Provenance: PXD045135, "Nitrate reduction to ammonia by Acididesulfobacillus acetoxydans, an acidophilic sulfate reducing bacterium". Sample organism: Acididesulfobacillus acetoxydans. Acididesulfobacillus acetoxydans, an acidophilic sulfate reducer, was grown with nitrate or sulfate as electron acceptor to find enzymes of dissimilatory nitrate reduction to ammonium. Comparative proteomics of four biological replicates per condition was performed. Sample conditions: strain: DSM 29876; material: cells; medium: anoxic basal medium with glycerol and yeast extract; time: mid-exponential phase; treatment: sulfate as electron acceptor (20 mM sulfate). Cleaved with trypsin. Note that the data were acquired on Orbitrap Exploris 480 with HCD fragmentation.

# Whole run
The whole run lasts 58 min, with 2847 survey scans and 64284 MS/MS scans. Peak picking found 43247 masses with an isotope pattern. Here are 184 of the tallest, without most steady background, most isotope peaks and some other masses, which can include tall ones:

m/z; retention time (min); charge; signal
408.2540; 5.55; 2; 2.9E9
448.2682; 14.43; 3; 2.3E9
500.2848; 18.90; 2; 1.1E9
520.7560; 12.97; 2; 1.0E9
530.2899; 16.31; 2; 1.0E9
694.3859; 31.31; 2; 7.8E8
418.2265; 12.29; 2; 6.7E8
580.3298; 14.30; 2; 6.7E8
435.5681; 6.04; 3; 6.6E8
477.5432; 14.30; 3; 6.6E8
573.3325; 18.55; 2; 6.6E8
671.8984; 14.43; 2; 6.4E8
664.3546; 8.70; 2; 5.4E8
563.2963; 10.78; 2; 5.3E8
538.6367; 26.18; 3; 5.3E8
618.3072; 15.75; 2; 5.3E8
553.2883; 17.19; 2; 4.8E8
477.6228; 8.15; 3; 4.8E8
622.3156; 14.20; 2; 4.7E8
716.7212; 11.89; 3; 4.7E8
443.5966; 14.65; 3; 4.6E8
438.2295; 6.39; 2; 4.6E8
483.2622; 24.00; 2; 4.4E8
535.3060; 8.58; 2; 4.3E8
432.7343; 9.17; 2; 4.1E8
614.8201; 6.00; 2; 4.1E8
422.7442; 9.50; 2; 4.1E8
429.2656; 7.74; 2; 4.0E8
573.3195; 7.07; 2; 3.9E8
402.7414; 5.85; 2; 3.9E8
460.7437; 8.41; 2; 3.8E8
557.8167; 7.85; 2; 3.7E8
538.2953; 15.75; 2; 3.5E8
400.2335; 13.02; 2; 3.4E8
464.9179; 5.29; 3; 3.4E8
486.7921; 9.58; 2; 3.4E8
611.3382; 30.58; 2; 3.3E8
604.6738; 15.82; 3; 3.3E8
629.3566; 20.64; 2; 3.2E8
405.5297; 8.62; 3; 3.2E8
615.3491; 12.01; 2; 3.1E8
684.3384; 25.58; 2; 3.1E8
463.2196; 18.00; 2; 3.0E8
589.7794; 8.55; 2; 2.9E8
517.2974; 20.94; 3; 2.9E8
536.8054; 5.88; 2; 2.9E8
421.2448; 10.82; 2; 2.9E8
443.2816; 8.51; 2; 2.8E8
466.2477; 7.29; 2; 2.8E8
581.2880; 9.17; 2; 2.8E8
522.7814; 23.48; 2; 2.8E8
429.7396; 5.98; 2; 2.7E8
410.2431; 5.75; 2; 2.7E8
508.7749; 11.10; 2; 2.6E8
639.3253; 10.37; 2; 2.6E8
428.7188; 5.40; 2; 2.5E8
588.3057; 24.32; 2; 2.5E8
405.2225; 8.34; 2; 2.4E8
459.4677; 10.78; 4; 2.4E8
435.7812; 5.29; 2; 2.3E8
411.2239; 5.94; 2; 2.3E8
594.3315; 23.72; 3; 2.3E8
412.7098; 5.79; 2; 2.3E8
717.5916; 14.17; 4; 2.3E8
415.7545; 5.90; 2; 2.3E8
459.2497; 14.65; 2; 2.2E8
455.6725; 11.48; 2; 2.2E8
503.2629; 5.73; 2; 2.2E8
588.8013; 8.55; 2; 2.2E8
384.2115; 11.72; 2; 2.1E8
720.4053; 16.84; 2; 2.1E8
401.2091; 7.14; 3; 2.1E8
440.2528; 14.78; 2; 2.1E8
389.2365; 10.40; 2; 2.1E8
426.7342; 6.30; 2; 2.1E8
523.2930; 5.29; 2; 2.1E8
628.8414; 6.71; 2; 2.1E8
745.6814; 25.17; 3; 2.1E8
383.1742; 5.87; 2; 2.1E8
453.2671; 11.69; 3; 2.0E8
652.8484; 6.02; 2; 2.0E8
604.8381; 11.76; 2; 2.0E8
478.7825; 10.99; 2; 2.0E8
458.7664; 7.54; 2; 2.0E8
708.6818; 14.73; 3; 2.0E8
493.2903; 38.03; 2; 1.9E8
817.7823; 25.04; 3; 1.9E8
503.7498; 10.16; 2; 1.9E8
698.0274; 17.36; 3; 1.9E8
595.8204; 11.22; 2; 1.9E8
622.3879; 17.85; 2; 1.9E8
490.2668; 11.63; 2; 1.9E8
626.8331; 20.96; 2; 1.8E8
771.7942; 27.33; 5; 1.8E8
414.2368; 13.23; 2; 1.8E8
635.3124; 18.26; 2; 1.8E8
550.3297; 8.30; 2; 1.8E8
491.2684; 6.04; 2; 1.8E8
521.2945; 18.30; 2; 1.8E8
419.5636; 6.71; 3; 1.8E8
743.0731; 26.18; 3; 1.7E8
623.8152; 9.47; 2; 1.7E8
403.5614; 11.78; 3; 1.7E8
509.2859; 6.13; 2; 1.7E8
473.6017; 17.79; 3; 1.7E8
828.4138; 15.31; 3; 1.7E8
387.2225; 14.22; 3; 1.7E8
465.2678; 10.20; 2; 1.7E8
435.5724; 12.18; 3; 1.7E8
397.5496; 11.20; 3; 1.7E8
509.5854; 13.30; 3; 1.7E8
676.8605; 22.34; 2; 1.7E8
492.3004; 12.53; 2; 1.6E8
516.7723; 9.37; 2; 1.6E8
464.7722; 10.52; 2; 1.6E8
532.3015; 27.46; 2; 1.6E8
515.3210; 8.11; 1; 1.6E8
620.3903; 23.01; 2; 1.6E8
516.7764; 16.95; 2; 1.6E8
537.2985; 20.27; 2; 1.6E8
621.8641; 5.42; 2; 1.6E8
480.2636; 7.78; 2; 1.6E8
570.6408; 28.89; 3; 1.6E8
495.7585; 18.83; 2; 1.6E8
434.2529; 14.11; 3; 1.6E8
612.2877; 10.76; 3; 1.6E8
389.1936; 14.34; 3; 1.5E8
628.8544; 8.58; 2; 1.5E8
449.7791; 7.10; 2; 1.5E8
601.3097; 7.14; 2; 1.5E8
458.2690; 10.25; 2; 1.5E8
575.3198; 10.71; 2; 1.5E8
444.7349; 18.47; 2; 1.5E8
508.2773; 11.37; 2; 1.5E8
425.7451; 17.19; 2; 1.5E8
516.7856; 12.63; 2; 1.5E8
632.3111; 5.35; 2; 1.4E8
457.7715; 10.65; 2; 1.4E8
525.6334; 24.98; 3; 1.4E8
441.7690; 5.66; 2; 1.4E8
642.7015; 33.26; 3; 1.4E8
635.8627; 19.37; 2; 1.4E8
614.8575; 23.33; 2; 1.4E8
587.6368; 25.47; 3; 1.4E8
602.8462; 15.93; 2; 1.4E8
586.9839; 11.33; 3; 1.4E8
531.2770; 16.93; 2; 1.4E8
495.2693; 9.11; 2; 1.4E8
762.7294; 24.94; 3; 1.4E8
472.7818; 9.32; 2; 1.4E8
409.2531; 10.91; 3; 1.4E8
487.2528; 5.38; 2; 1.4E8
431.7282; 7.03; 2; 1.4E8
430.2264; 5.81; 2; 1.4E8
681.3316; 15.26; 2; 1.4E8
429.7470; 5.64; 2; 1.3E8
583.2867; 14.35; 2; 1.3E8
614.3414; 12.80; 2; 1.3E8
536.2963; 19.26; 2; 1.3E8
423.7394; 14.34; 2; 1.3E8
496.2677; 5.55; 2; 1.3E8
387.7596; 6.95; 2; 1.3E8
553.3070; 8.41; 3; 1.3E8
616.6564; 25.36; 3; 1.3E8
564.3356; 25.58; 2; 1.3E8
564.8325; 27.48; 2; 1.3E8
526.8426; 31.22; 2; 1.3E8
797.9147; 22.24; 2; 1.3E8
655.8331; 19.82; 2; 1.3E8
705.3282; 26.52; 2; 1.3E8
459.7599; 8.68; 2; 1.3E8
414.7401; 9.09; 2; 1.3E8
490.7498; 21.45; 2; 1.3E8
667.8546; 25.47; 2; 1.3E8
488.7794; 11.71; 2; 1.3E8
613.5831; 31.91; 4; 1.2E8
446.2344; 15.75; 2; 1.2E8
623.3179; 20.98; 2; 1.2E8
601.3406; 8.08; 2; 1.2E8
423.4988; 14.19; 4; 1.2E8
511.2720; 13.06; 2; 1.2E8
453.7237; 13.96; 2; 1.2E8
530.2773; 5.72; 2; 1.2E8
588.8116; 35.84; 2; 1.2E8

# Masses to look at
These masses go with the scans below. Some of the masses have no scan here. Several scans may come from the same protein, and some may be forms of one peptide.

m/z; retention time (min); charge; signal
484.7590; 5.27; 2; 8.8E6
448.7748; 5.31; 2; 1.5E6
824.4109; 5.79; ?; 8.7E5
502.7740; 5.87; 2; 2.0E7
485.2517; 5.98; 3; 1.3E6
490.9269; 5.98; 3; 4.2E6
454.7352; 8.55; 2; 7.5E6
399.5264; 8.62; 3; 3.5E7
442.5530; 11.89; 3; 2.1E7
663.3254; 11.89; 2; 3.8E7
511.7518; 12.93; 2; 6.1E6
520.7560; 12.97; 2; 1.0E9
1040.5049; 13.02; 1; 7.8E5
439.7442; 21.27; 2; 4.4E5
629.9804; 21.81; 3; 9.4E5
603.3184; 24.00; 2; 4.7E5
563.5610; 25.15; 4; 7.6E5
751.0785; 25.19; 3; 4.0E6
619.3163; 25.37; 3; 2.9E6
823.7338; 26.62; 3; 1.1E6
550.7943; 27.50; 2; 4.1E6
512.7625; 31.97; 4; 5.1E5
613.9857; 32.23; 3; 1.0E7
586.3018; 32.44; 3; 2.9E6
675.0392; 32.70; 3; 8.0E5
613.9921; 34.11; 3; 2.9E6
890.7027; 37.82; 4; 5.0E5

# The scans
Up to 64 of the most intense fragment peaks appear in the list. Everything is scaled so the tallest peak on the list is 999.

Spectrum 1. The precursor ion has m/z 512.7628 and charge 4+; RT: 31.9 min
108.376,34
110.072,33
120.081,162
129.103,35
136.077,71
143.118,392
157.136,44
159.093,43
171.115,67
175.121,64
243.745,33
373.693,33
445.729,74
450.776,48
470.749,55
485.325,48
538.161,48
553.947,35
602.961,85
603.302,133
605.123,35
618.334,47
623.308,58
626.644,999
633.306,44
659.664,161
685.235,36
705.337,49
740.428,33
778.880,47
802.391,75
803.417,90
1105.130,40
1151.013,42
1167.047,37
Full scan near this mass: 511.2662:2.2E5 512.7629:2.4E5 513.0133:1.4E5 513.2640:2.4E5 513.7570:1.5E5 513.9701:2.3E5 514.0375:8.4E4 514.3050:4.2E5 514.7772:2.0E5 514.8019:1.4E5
Marked peaks: 120.081 [imm F], 136.077 [imm Y], 143.118 [a2], 159.093 [imm W], 171.115 [b2], 175.121 [y1], 553.947 [y12³⁺], 602.961 [y13³⁺], 623.308 [y9²⁺], 626.644 [y14³⁺], 659.664 [y15³⁺], 705.337 [y5], 802.391 [y6], 803.417 [b7]
Proposed peptides: {"AVAFREETRWPGYYFR": "99%"}

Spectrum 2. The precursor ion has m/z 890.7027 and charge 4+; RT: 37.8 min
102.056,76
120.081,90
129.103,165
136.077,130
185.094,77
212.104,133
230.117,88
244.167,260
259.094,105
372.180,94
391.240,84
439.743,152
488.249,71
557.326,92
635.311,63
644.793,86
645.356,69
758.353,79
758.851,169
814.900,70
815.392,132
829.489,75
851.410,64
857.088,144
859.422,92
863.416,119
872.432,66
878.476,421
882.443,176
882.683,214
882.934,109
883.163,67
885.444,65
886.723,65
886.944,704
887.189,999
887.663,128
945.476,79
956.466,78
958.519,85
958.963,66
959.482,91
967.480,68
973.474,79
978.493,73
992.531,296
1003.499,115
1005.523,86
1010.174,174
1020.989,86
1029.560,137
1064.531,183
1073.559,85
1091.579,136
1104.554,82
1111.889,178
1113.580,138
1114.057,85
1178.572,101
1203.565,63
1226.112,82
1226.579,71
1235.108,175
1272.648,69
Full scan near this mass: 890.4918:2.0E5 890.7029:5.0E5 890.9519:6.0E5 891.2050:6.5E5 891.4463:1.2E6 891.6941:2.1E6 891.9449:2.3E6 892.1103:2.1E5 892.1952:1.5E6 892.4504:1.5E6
Marked peaks: 102.056 [a1], 120.081 [imm F], 129.103 [y1-H2O], 136.077 [imm Y], 244.167 [y2], 259.094 [b2], 372.180 [b3], 391.240 [y3], 439.743 [y7²⁺], 488.249 [y8-NH3²⁺], 878.476 [y7], 882.934 [y15²⁺], 978.493 [b8], 992.531 [y8], 1005.523 [b17²⁺], 1073.559 [b9-H2O], 1091.579 [b9], 1104.554 [b19-H2O²⁺], 1113.580 [b19²⁺], 1226.112 [b21-H2O²⁺], 1226.579 [b21-NH3²⁺], 1235.108 [b21²⁺]
Proposed peptides: {"EEIYKPFALFEENKGLTTDENVNPNYIFPK": "90%"}

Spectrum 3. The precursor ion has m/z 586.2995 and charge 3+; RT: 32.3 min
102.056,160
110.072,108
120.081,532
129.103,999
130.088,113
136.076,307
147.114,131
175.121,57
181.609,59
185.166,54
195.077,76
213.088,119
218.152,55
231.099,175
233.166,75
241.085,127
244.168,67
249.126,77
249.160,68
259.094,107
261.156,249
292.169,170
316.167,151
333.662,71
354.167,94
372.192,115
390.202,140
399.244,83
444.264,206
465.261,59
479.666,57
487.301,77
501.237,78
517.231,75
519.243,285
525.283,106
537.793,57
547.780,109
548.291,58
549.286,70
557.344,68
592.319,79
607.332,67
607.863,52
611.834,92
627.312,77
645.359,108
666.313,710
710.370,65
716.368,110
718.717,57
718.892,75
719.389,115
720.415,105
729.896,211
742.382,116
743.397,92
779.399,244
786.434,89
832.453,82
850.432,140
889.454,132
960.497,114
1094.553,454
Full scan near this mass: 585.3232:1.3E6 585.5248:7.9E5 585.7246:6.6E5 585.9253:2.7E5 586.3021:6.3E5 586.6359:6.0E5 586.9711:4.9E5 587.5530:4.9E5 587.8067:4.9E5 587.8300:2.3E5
Marked peaks: 102.056 [a1], 120.081 [imm F], 129.103 [y1-H2O], 130.088 [y1-NH3], 136.076 [imm Y], 147.114 [y1], 231.099 [a2], 241.085 [b2-H2O], 259.094 [b2], 261.156 [y2], 292.169 [internal-YK], 316.167 [internal-PFA], 333.662 [y5²⁺], 354.167 [b3-H2O], 372.192 [y3-H2O], 390.202 [y3], 444.264 [internal-KPFA], 501.237 [y4-H2O], 517.231 [b4-H2O], 519.243 [y4], 547.780 [y9²⁺], 611.834 [y10²⁺], 666.313 [y5], 742.382 [b6-H2O], 779.399 [y6], 850.432 [y7], 889.454 [b7-H2O], 960.497 [b8-H2O], 1094.553 [y9]
Proposed peptides: {"EEIYKPFALFEENK": "99%"}

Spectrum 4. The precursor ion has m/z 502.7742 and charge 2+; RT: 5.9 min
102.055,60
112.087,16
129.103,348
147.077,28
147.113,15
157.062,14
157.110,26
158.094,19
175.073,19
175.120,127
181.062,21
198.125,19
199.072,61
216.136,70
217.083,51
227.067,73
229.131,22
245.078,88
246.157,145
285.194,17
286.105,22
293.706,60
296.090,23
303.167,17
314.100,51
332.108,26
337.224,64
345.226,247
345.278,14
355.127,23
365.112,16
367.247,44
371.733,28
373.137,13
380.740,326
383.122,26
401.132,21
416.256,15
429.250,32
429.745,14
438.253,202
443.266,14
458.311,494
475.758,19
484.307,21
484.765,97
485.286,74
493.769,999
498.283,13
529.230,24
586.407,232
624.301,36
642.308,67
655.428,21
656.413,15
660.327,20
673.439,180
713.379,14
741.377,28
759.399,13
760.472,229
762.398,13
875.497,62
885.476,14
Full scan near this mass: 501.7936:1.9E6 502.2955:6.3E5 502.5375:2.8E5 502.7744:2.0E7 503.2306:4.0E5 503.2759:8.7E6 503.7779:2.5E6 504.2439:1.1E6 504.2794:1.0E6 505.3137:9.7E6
Marked peaks: 102.055 [a1], 112.087 [imm R-NH3], 147.077 [internal-SS-CO], 157.062 [internal-SS-H2O], 157.110 [y1-H2O], 158.094 [y1-NH3], 175.073 [internal-SS], 175.120 [y1], 198.125 [internal-SK-H2O], 216.136 [internal-SK], 217.083 [a2], 227.067 [b2-H2O], 229.131 [y2-NH3], 245.078 [b2], 246.157 [y2], 285.194 [y5-NH3²⁺], 293.706 [y5²⁺], 303.167 [internal-SSK], 314.100 [b3-H2O], 332.108 [b3], 337.224 [y6²⁺], 345.226 [y3], 371.733 [y7-H2O²⁺], 380.740 [y7²⁺], 401.132 [b4-H2O], 429.250 [y8-H2O²⁺], 438.253 [y8²⁺], 458.311 [y4], 493.769 [p-H2O²⁺], 529.230 [b5-H2O], 586.407 [y5], 642.308 [b6-H2O], 655.428 [y6-H2O], 656.413 [y6-NH3], 660.327 [b6], 673.439 [y6], 741.377 [b7-H2O], 759.399 [b7], 760.472 [y7], 875.497 [y8]
Proposed peptides: {"EDSSKLVAR": "99%"}

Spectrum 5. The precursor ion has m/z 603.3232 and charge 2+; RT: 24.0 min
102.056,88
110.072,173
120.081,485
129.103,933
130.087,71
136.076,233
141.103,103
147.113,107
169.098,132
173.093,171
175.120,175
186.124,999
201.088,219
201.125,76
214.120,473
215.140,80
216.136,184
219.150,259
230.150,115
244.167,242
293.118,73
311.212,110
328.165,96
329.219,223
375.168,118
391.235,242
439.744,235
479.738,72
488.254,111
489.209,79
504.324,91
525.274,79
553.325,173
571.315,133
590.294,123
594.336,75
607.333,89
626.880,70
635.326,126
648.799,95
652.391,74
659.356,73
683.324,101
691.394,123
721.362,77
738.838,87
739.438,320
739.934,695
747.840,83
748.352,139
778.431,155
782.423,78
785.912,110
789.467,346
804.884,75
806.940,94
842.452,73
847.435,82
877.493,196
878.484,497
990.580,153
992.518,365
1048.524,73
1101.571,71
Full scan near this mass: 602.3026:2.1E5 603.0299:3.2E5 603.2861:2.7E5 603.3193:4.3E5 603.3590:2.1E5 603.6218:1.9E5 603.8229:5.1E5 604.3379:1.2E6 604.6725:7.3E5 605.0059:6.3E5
Against scan 2, the neutral mass is about 2354.15 Da lighter. Recurring here: scan 2's y2, y3, y7, y7²⁺ and y8.
Marked peaks: 120.081 [imm F], 129.103 [y1-H2O], 130.087 [y1-NH3], 136.076 [imm Y], 147.113 [y1], 186.124 [a2], 214.120 [b2], 244.167 [y2], 328.165 [b3], 375.168 [internal-PNY], 391.235 [y3], 439.744 [y7²⁺], 488.254 [y8-NH3²⁺], 489.209 [internal-NPNY], 504.324 [y4], 635.326 [internal-PNYIF], 878.484 [y7], 992.518 [y8]
Proposed peptides: {"NVNPNYIFPK": "99%"}

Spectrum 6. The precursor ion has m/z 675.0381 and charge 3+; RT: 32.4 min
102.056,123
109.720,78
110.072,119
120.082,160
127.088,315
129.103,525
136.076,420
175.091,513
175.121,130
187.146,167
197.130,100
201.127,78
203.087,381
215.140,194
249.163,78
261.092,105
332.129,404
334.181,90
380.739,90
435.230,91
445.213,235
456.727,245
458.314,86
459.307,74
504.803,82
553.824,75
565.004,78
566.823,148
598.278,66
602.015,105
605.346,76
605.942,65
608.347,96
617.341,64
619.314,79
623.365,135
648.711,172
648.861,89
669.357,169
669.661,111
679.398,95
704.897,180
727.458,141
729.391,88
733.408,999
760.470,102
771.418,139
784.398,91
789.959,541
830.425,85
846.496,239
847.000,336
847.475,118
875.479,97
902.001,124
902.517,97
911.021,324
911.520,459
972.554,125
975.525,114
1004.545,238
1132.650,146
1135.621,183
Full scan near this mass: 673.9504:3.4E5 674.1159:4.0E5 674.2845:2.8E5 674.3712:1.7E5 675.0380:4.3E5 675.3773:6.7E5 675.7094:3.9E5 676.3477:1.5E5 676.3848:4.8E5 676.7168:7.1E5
Compared with scan 4, this peptide measures about 1018.56 Da heavier. The peaks in common include scan 4's y1, y4, y7 and y7²⁺. Shifted by that mass, divided by the ion's charge: that scan's y6²⁺ to 846.496 (y15²⁺ here).
Marked peaks: 102.056 [imm E], 136.076 [imm Y], 175.091 [a2], 175.121 [y1], 203.087 [b2], 261.092 [internal-ME], 332.129 [b3], 334.181 [internal-IGY], 380.739 [y7²⁺], 445.213 [b4], 458.314 [y4], 566.823 [y10²⁺], 623.365 [y11²⁺], 669.357 [p-NH3³⁺], 704.897 [y12²⁺], 733.408 [y13²⁺], 760.470 [y7], 789.959 [y14²⁺], 846.496 [y15²⁺], 847.000 [y15²⁺+i], 902.001 [y16-H2O²⁺], 902.517 [y16-NH3²⁺], 911.021 [y16²⁺], 911.520 [y16²⁺+i], 1004.545 [y9], 1132.650 [y10]
Proposed peptides: {"AMELIGYLKEDSSKLVAR": "99%"}

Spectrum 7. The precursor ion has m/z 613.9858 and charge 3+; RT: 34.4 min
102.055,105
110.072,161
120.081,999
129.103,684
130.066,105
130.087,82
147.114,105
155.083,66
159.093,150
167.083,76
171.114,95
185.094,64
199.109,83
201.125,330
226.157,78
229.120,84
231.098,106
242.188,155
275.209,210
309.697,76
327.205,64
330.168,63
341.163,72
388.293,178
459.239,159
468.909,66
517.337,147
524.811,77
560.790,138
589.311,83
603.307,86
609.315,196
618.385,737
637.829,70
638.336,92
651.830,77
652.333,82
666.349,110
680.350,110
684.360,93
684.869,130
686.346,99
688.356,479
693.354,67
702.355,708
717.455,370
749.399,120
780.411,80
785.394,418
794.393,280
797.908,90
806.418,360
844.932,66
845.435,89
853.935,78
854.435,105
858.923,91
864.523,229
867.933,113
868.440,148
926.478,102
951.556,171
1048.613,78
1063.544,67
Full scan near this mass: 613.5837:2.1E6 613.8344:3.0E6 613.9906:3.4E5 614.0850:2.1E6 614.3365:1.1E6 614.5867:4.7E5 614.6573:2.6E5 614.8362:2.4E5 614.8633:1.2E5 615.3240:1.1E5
Marked peaks: 102.055 [imm E], 110.072 [imm H], 159.093 [imm W], 201.125 [a2], 229.120 [b2], 684.869 [y10²⁺], 749.399 [y11²⁺], 797.908 [y12-NH3²⁺], 806.418 [y12²⁺], 853.935 [y13-H2O²⁺], 854.435 [b7-H2O]
Proposed peptides: {"DLNELMRVWENKHR": "60%", "other": "40%"}
Probably co-isolated: TPKLDELEHGPWPSFVTEIKK/4 at m/z 613.58, with 147.114 [y1], 199.109 [b2], 275.209 [y2], 327.205 [b3], 388.293 [y3], 517.337 [y4], 618.385 [y5], 684.360 [b6], 717.455 [y6], 864.523 [y7], 926.478 [b8], 951.556 [y8], 1063.544 [b9]

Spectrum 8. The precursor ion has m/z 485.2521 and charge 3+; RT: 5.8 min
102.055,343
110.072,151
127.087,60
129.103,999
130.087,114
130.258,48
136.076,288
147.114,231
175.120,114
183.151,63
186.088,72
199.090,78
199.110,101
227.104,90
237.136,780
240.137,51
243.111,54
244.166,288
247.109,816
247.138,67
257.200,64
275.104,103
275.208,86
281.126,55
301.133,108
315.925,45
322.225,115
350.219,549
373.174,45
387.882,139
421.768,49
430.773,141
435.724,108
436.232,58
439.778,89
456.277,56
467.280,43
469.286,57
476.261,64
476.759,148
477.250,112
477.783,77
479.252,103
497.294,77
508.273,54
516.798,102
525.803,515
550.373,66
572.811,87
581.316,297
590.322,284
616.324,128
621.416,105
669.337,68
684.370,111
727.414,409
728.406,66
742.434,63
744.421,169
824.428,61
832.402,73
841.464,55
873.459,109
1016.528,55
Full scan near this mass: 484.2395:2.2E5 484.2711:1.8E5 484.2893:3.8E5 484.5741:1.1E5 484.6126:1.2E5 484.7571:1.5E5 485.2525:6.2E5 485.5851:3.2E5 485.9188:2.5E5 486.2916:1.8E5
Marked peaks: 102.055 [imm E], 129.103 [y1-H2O], 130.087 [y1-NH3], 136.076 [imm Y], 147.114 [y1], 247.109 [a2], 257.200 [y2-H2O], 275.104 [b2], 275.208 [y2], 373.174 [internal-DEK], 430.773 [y7-H2O²⁺], 439.778 [y7²⁺], 479.252 [p-H2O³⁺], 497.294 [y8²⁺], 516.798 [y9-H2O²⁺], 525.803 [y9²⁺], 550.373 [y4], 581.316 [y10-H2O²⁺], 590.322 [y10²⁺], 621.416 [y5]
Proposed peptides: {"[Gln->pyro-Glu]-QYEGDEKAFKKK": "99%"}

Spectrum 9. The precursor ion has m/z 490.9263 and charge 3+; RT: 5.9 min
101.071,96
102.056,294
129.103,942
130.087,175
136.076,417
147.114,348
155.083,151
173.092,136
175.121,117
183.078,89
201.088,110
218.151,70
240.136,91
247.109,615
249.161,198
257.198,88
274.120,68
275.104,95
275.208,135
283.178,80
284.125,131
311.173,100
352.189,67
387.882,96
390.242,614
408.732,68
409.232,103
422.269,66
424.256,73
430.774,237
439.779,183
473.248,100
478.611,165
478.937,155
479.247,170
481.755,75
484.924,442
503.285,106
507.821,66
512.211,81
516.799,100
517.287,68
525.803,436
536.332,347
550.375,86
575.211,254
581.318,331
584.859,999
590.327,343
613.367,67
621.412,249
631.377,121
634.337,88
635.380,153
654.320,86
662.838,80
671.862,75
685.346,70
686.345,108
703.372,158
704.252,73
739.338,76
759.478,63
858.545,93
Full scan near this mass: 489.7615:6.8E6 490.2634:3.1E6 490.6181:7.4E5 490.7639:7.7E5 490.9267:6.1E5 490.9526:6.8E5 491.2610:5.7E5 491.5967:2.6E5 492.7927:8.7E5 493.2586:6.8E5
Against scan 8, this peptide measures about 17.02 Da heavier. The peaks in common include that scan's y1, y2, y4, y5, y7²⁺, y9²⁺ and y10²⁺.
Marked peaks: 101.071 [a1], 102.056 [imm E], 129.103 [y1-H2O], 130.087 [y1-NH3], 136.076 [imm Y], 147.114 [y1], 257.198 [y2-H2O], 274.120 [b2-H2O], 275.104 [b2-NH3], 275.208 [y2], 430.774 [y7-H2O²⁺], 439.779 [y7²⁺], 484.924 [p-H2O³⁺], 516.799 [y9-H2O²⁺], 517.287 [y9-NH3²⁺], 525.803 [y9²⁺], 550.375 [y4], 575.211 [b5-H2O], 581.318 [y10-H2O²⁺], 590.327 [y10²⁺], 621.412 [y5], 654.320 [b11-NH3²⁺], 662.838 [b11²⁺], 671.862 [y11²⁺], 704.252 [b6-H2O]
Proposed peptides: {"QYEGDEKAFKKK": "99%"}
Probably co-isolated: EATPGGVVKKGEVAK/3 at m/z 490.62, with 201.088 [b2], 218.151 [y2], 503.285 [y5], 631.377 [y6], 759.478 [y7], 858.545 [y8]

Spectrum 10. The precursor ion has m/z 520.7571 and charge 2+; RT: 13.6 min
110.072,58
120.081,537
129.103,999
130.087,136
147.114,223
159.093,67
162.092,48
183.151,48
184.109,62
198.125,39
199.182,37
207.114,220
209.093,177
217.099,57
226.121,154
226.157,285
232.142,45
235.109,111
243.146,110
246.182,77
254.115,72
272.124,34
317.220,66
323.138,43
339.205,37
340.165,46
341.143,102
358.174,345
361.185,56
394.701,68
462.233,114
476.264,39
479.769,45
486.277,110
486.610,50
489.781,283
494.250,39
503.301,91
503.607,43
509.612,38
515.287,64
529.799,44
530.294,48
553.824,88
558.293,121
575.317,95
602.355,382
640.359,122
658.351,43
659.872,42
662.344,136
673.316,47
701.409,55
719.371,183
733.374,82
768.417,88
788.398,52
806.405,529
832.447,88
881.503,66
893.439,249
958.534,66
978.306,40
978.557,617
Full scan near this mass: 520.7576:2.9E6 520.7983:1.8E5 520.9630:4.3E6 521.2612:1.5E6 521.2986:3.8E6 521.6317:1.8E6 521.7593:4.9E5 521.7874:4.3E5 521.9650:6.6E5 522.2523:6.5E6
Marked peaks: 120.081 [imm F], 207.114 [a2], 217.099 [b2-H2O], 232.142 [y2], 235.109 [b2], 361.185 [y3], 394.701 [y8-H2O²⁺], 462.233 [y4], 558.293 [y5-NH3], 575.317 [y5], 662.344 [y6], 719.371 [y7], 788.398 [y8-H2O], 806.405 [y8], 893.439 [y9]
Proposed peptides: {"FSSGSLTEGR": "99%"}
Probably co-isolated: NKDPKPLQHWAVK/3 at m/z 520.96, with 147.114 [y1], 243.146 [b2], 246.182 [y2], 317.220 [y3], 358.174 [b3], 503.301 [y4], 640.359 [y5], 768.417 [y6], 881.503 [y7], 978.557 [y8]

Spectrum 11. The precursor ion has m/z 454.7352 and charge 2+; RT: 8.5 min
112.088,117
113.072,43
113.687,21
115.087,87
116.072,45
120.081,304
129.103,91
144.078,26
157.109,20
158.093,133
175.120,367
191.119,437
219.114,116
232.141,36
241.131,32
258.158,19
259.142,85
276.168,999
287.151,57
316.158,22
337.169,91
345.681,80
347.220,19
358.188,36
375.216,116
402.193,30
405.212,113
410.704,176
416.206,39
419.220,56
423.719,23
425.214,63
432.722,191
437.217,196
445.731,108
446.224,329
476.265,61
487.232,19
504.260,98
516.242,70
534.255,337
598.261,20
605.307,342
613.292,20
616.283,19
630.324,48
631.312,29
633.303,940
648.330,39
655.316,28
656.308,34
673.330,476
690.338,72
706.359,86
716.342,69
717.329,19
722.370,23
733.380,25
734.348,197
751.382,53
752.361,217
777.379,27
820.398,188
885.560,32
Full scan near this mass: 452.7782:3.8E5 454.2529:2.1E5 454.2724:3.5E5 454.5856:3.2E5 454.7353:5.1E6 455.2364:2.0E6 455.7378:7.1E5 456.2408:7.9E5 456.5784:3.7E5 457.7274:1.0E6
Marked peaks: 112.088 [imm R-NH3], 120.081 [imm F], 157.109 [y1-H2O], 158.093 [y1-NH3], 175.120 [y1], 191.119 [a2], 219.114 [b2], 258.158 [y2-H2O], 259.142 [y2-NH3], 276.168 [y2], 337.169 [y5-NH3²⁺], 345.681 [y5²⁺], 347.220 [a3], 358.188 [b3-NH3], 375.216 [b3], 405.212 [y3], 410.704 [y6-NH3²⁺], 419.220 [y6²⁺], 445.731 [p-H2O²⁺], 446.224 [p-NH3²⁺], 476.265 [a4], 487.232 [b4-NH3], 504.260 [b4], 516.242 [y4-H2O], 534.255 [y4], 605.307 [a5], 633.303 [b5], 673.330 [y5-NH3], 706.359 [a6], 716.342 [b6-H2O], 717.329 [b6-NH3], 734.348 [b6], 820.398 [y6-NH3]
Proposed peptides: {"AFREETR": "99%"}

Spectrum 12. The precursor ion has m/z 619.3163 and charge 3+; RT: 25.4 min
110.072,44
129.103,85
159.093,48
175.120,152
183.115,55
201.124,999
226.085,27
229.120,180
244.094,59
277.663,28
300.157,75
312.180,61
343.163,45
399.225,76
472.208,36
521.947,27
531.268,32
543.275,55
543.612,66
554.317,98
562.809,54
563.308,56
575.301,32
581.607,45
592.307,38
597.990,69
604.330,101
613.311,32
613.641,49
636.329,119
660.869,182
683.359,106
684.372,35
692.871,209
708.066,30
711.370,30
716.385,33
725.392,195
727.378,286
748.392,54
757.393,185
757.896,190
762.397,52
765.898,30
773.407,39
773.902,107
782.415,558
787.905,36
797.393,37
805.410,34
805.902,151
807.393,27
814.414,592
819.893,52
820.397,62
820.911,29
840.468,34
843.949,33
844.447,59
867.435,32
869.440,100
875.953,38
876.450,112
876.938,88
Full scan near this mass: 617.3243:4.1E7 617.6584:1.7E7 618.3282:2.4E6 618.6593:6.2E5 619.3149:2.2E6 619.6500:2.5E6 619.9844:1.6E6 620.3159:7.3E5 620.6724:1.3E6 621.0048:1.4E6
Marked peaks: 110.072 [imm H], 159.093 [imm W], 175.120 [y1], 201.124 [a2], 226.085 [internal-NE-H2O], 229.120 [b2], 244.094 [internal-NE], 277.663 [y4²⁺], 312.180 [y2], 343.163 [b3], 472.208 [b4], 543.275 [y12³⁺], 543.612 [y12³⁺+i], 554.317 [y4], 562.809 [y8²⁺], 563.308 [y8²⁺+i], 604.330 [y9-CH4SO²⁺], 613.311 [p-H2O³⁺], 613.641 [p-NH3³⁺], 636.329 [y9²⁺], 660.869 [y10-CH4SO²⁺], 683.359 [y5], 692.871 [y10²⁺], 725.392 [y11-CH4SO²⁺], 748.392 [y11-H2O²⁺], 757.393 [y11²⁺], 757.896 [y11²⁺+i], 782.415 [y12-CH4SO²⁺], 805.410 [y12-H2O²⁺], 805.902 [y12-NH3²⁺], 814.414 [y12²⁺], 869.440 [y6]
Proposed peptides: {"DLNELM[Oxidation]RVWENKHR": "99%"}

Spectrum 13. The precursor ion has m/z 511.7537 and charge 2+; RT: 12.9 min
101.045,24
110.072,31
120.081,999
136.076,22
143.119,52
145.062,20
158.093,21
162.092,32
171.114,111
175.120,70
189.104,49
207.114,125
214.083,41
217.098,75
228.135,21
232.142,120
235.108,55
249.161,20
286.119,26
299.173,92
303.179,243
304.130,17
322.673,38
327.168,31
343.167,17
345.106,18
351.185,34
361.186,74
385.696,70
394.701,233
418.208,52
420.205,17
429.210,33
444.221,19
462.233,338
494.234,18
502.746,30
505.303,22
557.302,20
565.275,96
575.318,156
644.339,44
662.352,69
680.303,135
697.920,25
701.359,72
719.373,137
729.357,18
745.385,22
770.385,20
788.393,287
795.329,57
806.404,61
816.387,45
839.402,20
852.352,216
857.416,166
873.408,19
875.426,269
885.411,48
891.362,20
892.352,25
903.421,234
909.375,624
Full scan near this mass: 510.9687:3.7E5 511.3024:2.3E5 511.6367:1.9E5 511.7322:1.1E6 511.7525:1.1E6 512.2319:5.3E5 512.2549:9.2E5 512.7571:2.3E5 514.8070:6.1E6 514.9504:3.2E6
Relative to scan 10, this peptide measures about 18.01 Da lighter. The peaks in common include scan 10's b2, y2, y3, y4, y5, y6 and y7. Shifted by that mass: that scan's y8 to 788.393, y9 to 875.426.
Marked peaks: 120.081 [imm F], 145.062 [internal-GS], 158.093 [y1-NH3], 175.120 [y1], 207.114 [a2], 214.083 [internal-SS[Dehydrated]G], 217.098 [b2-H2O], 232.142 [y2], 235.108 [b2], 286.119 [b3-H2O], 304.130 [b3], 322.673 [y6-H2O²⁺], 327.168 [internal-S[Dehydrated]GSL], 351.185 [y7-H2O²⁺], 361.186 [y3], 385.696 [y8-H2O²⁺], 394.701 [y8²⁺], 429.210 [y9-H2O²⁺], 444.221 [y4-H2O], 462.233 [y4], 502.746 [p-H2O²⁺], 557.302 [y5-H2O], 575.318 [y5], 644.339 [y6-H2O], 662.352 [y6], 701.359 [y7-H2O], 719.373 [y7], 770.385 [y8-H2O], 788.393 [y8], 857.416 [y9-H2O], 875.426 [y9]
Proposed peptides: {"FSS[Dehydrated]GSLTEGR": "85%", "FSSGS[Dehydrated]LTEGR": "5%"}
The peaks do not settle the modification site.

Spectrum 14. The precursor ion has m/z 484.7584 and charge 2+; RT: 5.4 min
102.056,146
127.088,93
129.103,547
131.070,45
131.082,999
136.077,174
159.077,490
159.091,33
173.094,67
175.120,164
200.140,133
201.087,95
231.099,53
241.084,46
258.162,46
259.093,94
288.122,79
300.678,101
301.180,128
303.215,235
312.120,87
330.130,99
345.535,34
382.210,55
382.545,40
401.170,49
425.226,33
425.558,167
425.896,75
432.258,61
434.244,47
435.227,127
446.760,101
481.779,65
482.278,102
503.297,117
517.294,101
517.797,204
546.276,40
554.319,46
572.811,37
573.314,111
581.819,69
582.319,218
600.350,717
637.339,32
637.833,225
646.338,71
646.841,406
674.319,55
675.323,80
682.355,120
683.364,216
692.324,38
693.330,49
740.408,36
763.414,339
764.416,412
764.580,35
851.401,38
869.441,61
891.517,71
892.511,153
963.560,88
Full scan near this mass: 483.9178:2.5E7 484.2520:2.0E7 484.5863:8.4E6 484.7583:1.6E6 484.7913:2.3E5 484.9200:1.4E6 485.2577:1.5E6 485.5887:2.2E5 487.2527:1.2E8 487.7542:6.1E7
Compared with scan 12, this peptide measures about 887.42 Da lighter. The peaks in common include that scan's y1, y4, y5 and y6.
Marked peaks: 102.056 [imm E], 159.091 [imm W], 175.120 [y1], 258.162 [a2], 435.227 [y6²⁺], 554.319 [y4], 683.364 [y5], 869.441 [y6]
Proposed peptides: {"VWENKHR": "90%"}
Probably co-isolated: SAEEAAKYPAEKR/3 at m/z 483.92, with 159.077 [b2], 288.122 [b3], 303.215 [y2], 432.258 [y3], 503.297 [y4], 600.350 [y5], 763.414 [y6]

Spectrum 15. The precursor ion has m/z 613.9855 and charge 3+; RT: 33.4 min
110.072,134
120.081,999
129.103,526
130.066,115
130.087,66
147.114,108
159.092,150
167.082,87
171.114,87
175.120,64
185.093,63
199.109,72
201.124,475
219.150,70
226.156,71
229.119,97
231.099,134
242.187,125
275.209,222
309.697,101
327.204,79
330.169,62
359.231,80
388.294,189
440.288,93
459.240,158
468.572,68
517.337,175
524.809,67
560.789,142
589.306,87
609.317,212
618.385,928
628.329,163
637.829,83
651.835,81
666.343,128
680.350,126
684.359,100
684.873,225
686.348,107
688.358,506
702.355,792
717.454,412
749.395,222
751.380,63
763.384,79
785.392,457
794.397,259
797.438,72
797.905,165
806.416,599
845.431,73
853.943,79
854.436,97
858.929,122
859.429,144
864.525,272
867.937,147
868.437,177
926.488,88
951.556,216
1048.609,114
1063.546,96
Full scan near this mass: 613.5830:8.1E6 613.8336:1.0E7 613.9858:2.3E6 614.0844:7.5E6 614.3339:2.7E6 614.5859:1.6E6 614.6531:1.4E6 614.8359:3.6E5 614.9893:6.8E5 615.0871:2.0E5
Compared with scan 12, the neutral mass is about 15.99 Da lighter. The peaks in common include that scan's b2 and y1. Shifted by that mass, divided by the ion's charge: scan 12's y9²⁺ to 628.329, y10²⁺ to 684.873, y11²⁺ to 749.395, y12²⁺ to 806.416.
Marked peaks: 110.072 [imm H], 159.092 [imm W], 175.120 [y1], 201.124 [a2], 229.119 [b2], 628.329 [y9²⁺], 684.873 [y10²⁺], 749.395 [y11²⁺], 797.905 [y12-NH3²⁺], 806.416 [y12²⁺]
Proposed peptides: {"DLNELMRVWENKHR": "90%"}
Probably co-isolated: TPKLDELEHGPWPSFVTEIKK/4 at m/z 613.58, with 147.114 [y1], 199.109 [b2], 275.209 [y2], 327.204 [b3], 388.294 [y3], 440.288 [b4], 517.337 [y4], 618.385 [y5], 684.359 [b6], 717.454 [y6], 864.525 [y7], 926.488 [b8], 951.556 [y8], 1048.609 [y9], 1063.546 [b9]

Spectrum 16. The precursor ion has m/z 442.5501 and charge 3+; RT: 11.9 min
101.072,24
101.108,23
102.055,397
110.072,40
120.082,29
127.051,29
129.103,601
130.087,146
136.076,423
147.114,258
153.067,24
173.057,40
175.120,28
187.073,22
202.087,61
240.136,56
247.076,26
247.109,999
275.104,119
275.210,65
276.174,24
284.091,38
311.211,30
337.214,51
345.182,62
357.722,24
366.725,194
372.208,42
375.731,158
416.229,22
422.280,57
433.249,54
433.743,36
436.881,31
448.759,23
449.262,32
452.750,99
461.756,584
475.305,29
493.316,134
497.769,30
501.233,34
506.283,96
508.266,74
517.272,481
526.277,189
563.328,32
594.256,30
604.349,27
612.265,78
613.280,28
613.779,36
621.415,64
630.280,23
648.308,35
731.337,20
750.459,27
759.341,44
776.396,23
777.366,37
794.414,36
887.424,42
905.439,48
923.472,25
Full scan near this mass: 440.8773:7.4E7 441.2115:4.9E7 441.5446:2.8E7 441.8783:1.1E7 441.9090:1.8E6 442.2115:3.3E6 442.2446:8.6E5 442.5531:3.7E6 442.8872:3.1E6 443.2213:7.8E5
Relative to scan 8, the neutral mass is about 128.11 Da lighter. Shared peaks include scan 8's b2, y1 and y2. Shifted by that mass, divided by the ion's charge: that scan's y5 to 493.316 (y4 here), y7²⁺ to 375.731 (y6²⁺ here), y8²⁺ to 433.249 (y7²⁺ here), y9²⁺ to 461.756 (y8²⁺ here), y10²⁺ to 526.277 (y9²⁺ here).
Marked peaks: 101.072 [imm Q], 101.108 [imm K], 102.055 [imm E], 120.082 [imm F], 129.103 [y1-H2O], 130.087 [y1-NH3], 136.076 [imm Y], 147.114 [y1], 173.057 [internal-GD], 187.073 [internal-EG], 247.109 [a2], 275.104 [b2], 275.210 [y2], 276.174 [internal-FK], 311.211 [y5²⁺], 366.725 [y6-H2O²⁺], 375.731 [y6²⁺], 422.280 [y3], 433.249 [y7²⁺], 436.881 [p-NH3³⁺], 452.750 [y8-H2O²⁺], 461.756 [y8²⁺], 475.305 [y4-H2O], 493.316 [y4], 517.272 [y9-H2O²⁺], 526.277 [y9²⁺], 621.415 [y5], 750.459 [y6]
Proposed peptides: {"[Gln->pyro-Glu]-QYEGDEKAFKK": "90%"}

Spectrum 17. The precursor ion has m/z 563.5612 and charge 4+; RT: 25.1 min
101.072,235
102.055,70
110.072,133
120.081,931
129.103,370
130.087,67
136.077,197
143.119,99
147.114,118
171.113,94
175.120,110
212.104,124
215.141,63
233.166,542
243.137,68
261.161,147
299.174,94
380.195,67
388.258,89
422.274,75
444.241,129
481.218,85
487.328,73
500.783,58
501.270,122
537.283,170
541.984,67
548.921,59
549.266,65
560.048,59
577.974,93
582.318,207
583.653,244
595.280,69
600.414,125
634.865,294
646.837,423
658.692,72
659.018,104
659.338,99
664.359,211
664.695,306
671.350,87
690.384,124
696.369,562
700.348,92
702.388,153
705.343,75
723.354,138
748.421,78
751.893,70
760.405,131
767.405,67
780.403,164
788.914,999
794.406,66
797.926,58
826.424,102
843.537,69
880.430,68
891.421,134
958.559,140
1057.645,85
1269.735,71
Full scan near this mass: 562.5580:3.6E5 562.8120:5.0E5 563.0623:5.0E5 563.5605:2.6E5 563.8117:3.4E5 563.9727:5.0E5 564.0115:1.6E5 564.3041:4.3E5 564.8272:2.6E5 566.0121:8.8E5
Marked peaks: 101.072 [imm Q], 102.055 [imm E], 110.072 [imm H], 120.081 [imm F], 129.103 [y1-H2O], 130.087 [y1-NH3], 147.114 [y1], 233.166 [a2], 261.161 [b2], 380.195 [internal-LEH], 388.258 [y4], 422.274 [y8²⁺], 481.218 [internal-HNTQ], 487.328 [y5], 583.653 [y16³⁺], 600.414 [y6], 634.865 [y12²⁺], 664.359 [y18³⁺], 664.695 [b18³⁺], 690.384 [y13-NH3²⁺], 702.388 [b19³⁺], 797.926 [y15-NH3²⁺], 826.424 [b14²⁺], 843.537 [y8], 958.559 [y9], 1057.645 [y10]
Proposed peptides: {"FILEHNTQPNVDDKLVAGLK": "99%"}

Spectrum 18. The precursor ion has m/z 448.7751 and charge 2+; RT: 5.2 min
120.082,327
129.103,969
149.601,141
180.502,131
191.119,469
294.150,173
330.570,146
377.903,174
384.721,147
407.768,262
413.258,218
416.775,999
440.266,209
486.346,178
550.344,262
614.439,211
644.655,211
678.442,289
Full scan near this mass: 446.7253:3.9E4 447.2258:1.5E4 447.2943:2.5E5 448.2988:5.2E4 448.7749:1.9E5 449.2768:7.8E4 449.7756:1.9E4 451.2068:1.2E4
Marked peaks: 120.082 [imm F], 129.103 [y1-H2O], 191.119 [a2], 294.150 [y2], 413.258 [y6²⁺], 416.775 [p-CH4SO²⁺], 440.266 [p-NH3²⁺], 550.344 [y4], 614.439 [y5-CH4SO], 678.442 [y5]
Proposed peptides: {"AFKKKM[Oxidation]K": "99%"}

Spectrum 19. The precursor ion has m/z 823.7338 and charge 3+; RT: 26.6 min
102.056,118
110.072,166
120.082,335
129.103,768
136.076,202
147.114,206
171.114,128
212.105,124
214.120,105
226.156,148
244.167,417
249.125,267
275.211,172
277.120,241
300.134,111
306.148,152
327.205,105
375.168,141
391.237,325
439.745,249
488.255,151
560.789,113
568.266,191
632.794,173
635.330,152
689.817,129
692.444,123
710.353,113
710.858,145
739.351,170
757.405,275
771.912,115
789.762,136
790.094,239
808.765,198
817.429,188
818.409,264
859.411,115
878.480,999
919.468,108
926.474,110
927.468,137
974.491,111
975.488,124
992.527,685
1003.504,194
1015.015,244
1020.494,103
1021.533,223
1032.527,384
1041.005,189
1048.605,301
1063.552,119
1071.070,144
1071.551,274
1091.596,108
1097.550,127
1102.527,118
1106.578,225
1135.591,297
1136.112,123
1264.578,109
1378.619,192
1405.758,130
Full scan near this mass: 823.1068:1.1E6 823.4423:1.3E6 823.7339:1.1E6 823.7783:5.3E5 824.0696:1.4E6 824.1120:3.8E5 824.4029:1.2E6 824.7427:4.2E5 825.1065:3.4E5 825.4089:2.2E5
Compared with scan 2, this peptide measures about 1090.60 Da lighter. Shared peaks include scan 2's y2, y3, y7, y7²⁺ and y8. Shifted by that mass, divided by the ion's charge: scan 2's b19²⁺ to 568.266 (b10²⁺ here), b21²⁺ to 689.817 (b12²⁺ here).
Marked peaks: 102.056 [imm E], 120.082 [imm F], 129.103 [y1-H2O], 136.076 [imm Y], 147.114 [y1], 171.114 [internal-GL], 212.105 [internal-NP], 214.120 [internal-NV], 226.156 [y2-H2O], 244.167 [y2], 249.125 [a2], 277.120 [b2], 375.168 [internal-PNY], 391.237 [y3], 439.745 [y7²⁺], 488.255 [y8-NH3²⁺], 568.266 [b10²⁺], 632.794 [b11²⁺], 689.817 [b12²⁺], 739.351 [b13²⁺], 818.409 [b7], 878.480 [y7], 919.468 [b8], 992.527 [y8], 1032.527 [y18²⁺], 1091.596 [y9], 1264.578 [b11], 1378.619 [b12]
Proposed peptides: {"FEENKGLTTDENVNPNYIFPK": "90%"}

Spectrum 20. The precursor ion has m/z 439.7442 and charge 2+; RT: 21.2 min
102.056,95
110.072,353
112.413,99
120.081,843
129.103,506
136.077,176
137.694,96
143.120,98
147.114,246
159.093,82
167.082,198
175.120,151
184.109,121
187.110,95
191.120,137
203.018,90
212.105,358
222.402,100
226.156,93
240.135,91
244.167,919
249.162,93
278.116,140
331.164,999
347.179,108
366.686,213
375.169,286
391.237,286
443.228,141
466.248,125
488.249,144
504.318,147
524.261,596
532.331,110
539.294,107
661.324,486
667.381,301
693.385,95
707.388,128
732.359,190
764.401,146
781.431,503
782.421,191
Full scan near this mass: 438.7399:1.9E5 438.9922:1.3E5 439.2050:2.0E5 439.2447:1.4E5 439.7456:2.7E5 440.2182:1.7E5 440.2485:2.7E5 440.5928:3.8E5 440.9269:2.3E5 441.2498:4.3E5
Relative to scan 5, this peptide measures about 327.16 Da lighter. Shared peaks include scan 5's y1, y2, y3 and y4.
Marked peaks: 120.081 [imm F], 129.103 [y1-H2O], 136.077 [imm Y], 147.114 [y1], 184.109 [a2], 212.105 [b2], 226.156 [y2-H2O], 244.167 [y2], 278.116 [internal-NY], 347.179 [a3], 375.169 [b3], 391.237 [y3], 488.249 [b4], 504.318 [y4], 667.381 [y5], 732.359 [b6], 764.401 [y6-NH3], 781.431 [y6]
Proposed peptides: {"PNYIFPK": "99%"}

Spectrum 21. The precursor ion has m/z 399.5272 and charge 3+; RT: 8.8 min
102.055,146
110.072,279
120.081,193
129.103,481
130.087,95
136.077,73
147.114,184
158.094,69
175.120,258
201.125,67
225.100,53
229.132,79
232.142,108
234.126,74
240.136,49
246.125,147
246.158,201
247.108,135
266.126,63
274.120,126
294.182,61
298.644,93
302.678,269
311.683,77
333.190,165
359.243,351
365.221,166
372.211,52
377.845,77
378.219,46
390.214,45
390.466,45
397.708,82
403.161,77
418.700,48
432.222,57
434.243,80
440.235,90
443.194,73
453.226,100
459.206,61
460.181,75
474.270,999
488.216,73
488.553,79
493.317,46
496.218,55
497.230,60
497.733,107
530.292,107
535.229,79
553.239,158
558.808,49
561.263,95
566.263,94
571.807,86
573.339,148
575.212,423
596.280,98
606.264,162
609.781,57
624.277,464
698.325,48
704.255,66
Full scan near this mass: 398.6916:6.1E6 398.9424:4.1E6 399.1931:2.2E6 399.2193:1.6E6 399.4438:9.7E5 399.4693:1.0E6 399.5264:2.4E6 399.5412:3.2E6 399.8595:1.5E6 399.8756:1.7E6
Marked peaks: 102.055 [imm E], 120.081 [imm F], 129.103 [y1-H2O], 130.087 [y1-NH3], 136.077 [imm Y], 147.114 [y1], 274.120 [b2-H2O], 294.182 [y2], 302.678 [y5-H2O²⁺], 311.683 [y5²⁺], 365.221 [y3], 397.708 [y7²⁺], 403.161 [b3], 443.194 [b8-H2O²⁺], 453.226 [y8²⁺], 460.181 [b4], 493.317 [y4], 575.212 [b5], 704.255 [b6]
Proposed peptides: {"QYE[Dehydrated]GDEKAFK": "60%", "QYEGD[Dehydrated]EKAFK": "15%", "QYEGDE[Dehydrated]KAFK": "15%"}
The peaks do not settle the modification site.

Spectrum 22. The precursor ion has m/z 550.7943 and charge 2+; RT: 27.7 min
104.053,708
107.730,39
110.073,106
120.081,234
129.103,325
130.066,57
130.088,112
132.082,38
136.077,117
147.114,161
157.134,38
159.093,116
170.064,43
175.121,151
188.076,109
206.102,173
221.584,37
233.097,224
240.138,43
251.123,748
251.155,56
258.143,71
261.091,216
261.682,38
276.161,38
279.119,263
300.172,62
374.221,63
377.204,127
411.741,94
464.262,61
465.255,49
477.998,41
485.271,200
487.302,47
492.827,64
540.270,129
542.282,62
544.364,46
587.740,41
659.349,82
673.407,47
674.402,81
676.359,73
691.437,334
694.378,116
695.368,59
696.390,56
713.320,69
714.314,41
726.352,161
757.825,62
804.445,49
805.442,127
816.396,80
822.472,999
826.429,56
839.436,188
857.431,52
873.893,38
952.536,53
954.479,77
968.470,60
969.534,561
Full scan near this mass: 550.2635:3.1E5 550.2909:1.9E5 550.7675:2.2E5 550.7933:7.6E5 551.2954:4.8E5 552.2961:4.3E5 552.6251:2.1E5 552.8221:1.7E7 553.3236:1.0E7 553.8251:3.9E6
Marked peaks: 104.053 [imm M], 120.081 [imm F], 129.103 [y1-H2O], 130.088 [y1-NH3], 147.114 [y1], 251.123 [a2], 258.143 [y2-NH3], 279.119 [b2], 411.741 [y6²⁺], 485.271 [y7²⁺], 542.282 [p-NH3²⁺], 544.364 [y4], 674.402 [y5-NH3], 691.437 [y5], 713.320 [b5], 805.442 [y6-NH3], 822.472 [y6], 826.429 [b6], 954.479 [b7], 969.534 [y7]
Proposed peptides: {"MFMFRLQK": "99%"}
Probably co-isolated: MELWYTEK/2 at m/z 550.26, with 261.091 [b2], 377.204 [y3], 540.270 [y4], 726.352 [y5], 839.436 [y6]

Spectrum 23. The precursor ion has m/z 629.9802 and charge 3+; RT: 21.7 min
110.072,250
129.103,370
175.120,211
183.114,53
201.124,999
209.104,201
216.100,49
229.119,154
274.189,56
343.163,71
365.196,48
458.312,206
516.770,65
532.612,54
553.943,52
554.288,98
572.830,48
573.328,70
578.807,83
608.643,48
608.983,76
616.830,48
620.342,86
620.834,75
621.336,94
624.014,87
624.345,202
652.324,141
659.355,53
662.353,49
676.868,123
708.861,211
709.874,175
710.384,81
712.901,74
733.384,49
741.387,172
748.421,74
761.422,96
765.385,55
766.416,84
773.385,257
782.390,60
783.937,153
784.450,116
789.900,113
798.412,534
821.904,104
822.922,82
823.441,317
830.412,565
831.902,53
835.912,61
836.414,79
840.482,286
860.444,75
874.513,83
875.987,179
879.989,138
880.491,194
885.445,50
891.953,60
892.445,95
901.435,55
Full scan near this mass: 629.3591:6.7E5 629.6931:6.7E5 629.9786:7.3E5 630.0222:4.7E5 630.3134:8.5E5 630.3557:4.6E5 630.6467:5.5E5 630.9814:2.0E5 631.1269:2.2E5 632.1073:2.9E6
Relative to scan 12, the neutral mass is about 31.99 Da heavier. Recurring here: scan 12's b2, b3 and y1. Shifted by that mass, divided by the ion's charge: that scan's y6 to 901.435, y8²⁺ to 578.807, y9²⁺ to 652.324, y10²⁺ to 708.861, y11²⁺ to 773.385.
Marked peaks: 110.072 [imm H], 175.120 [y1], 201.124 [a2], 229.119 [b2], 343.163 [b3], 553.943 [y12³⁺], 578.807 [y8²⁺], 608.643 [p-CH4SO³⁺], 608.983 [p-CH4SO³⁺+i], 652.324 [y9²⁺], 676.868 [y10-CH4SO²⁺], 708.861 [y10²⁺], 741.387 [y11-CH4SO²⁺], 773.385 [y11²⁺], 798.412 [y12-CH4SO²⁺], 821.904 [y12-NH3²⁺], 830.412 [y12²⁺], 901.435 [y6]
Proposed peptides: {"DLNELM[Oxidation]RVW[Dioxidation]ENKHR": "80%", "other": "20%"}

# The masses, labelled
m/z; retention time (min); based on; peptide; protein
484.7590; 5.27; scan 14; VWENKHR; Adenylyl-sulfate reductase (A0A8S0XAH9)
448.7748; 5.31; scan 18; AFKKKM[Oxidation]K; Adenylyl-sulfate reductase (A0A8S0XAH9)
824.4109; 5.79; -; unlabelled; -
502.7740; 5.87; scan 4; EDSSKLVAR; Adenylyl-sulfate reductase (A0A8S0XAH9)
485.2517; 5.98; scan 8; [Gln->pyro-Glu]-QYEGDEKAFKKK; Adenylyl-sulfate reductase (A0A8S0XAH9)
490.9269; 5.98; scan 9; QYEGDEKAFKKK; Adenylyl-sulfate reductase (A0A8S0XAH9)
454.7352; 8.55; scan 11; AFREETR; Adenylyl-sulfate reductase (A0A8S0XAH9)
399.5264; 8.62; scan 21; QYE[Dehydrated]GDEKAFK (site uncertain); Adenylyl-sulfate reductase (A0A8S0XAH9)
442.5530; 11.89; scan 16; [Gln->pyro-Glu]-QYEGDEKAFKK; Adenylyl-sulfate reductase (A0A8S0XAH9)
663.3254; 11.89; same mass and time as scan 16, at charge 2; [Gln->pyro-Glu]-QYEGDEKAFKK; Adenylyl-sulfate reductase (A0A8S0XAH9)
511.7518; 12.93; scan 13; FSS[Dehydrated]GSLTEGR (site uncertain); Adenylyl-sulfate reductase (A0A8S0XAH9)
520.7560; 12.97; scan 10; FSSGSLTEGR; Adenylyl-sulfate reductase (A0A8S0XAH9)
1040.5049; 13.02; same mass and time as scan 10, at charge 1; FSSGSLTEGR; Adenylyl-sulfate reductase (A0A8S0XAH9)
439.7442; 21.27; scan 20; PNYIFPK; Adenylyl-sulfate reductase (A0A8S0XAH9)
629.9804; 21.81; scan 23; DLNELM[Oxidation]RVW[Dioxidation]ENKHR (uncertain); Adenylyl-sulfate reductase (A0A8S0XAH9), if the peptide is right
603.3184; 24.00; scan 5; NVNPNYIFPK; Adenylyl-sulfate reductase (A0A8S0XAH9)
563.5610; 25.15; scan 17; FILEHNTQPNVDDKLVAGLK; Adenylyl-sulfate reductase (A0A8S0XAH9)
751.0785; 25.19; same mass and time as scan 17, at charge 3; FILEHNTQPNVDDKLVAGLK; Adenylyl-sulfate reductase (A0A8S0XAH9)
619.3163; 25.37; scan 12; DLNELM[Oxidation]RVWENKHR; Adenylyl-sulfate reductase (A0A8S0XAH9)
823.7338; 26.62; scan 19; FEENKGLTTDENVNPNYIFPK; Adenylyl-sulfate reductase (A0A8S0XAH9)
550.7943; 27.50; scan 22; MFMFRLQK; Adenylyl-sulfate reductase (A0A8S0XAH9)
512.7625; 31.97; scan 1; AVAFREETRWPGYYFR; Adenylyl-sulfate reductase (A0A8S0XAH9)
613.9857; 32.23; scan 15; DLNELMRVWENKHR; Adenylyl-sulfate reductase (A0A8S0XAH9)
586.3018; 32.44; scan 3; EEIYKPFALFEENK; Adenylyl-sulfate reductase (A0A8S0XAH9)
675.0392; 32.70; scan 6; AMELIGYLKEDSSKLVAR; Adenylyl-sulfate reductase (A0A8S0XAH9)
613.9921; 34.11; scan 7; DLNELMRVWENKHR (uncertain); Adenylyl-sulfate reductase (A0A8S0XAH9), if the peptide is right
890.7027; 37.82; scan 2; EEIYKPFALFEENKGLTTDENVNPNYIFPK; Adenylyl-sulfate reductase (A0A8S0XAH9)

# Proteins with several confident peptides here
- Scans 1, 2, 3, 4, 5, 6, 8, 9, 10, 11, 12, 13, 14, 15, 16, 17, 18, 19, 20, 21 and 22: 18 peptides of Adenylyl-sulfate reductase (DEACI_0465, A0A8S0XAH9). These scans cover residues 329-342, 435-444, 453-510, 533-564 and 574-589 of its 629 residues. Scans 7 and 23 may belong here too.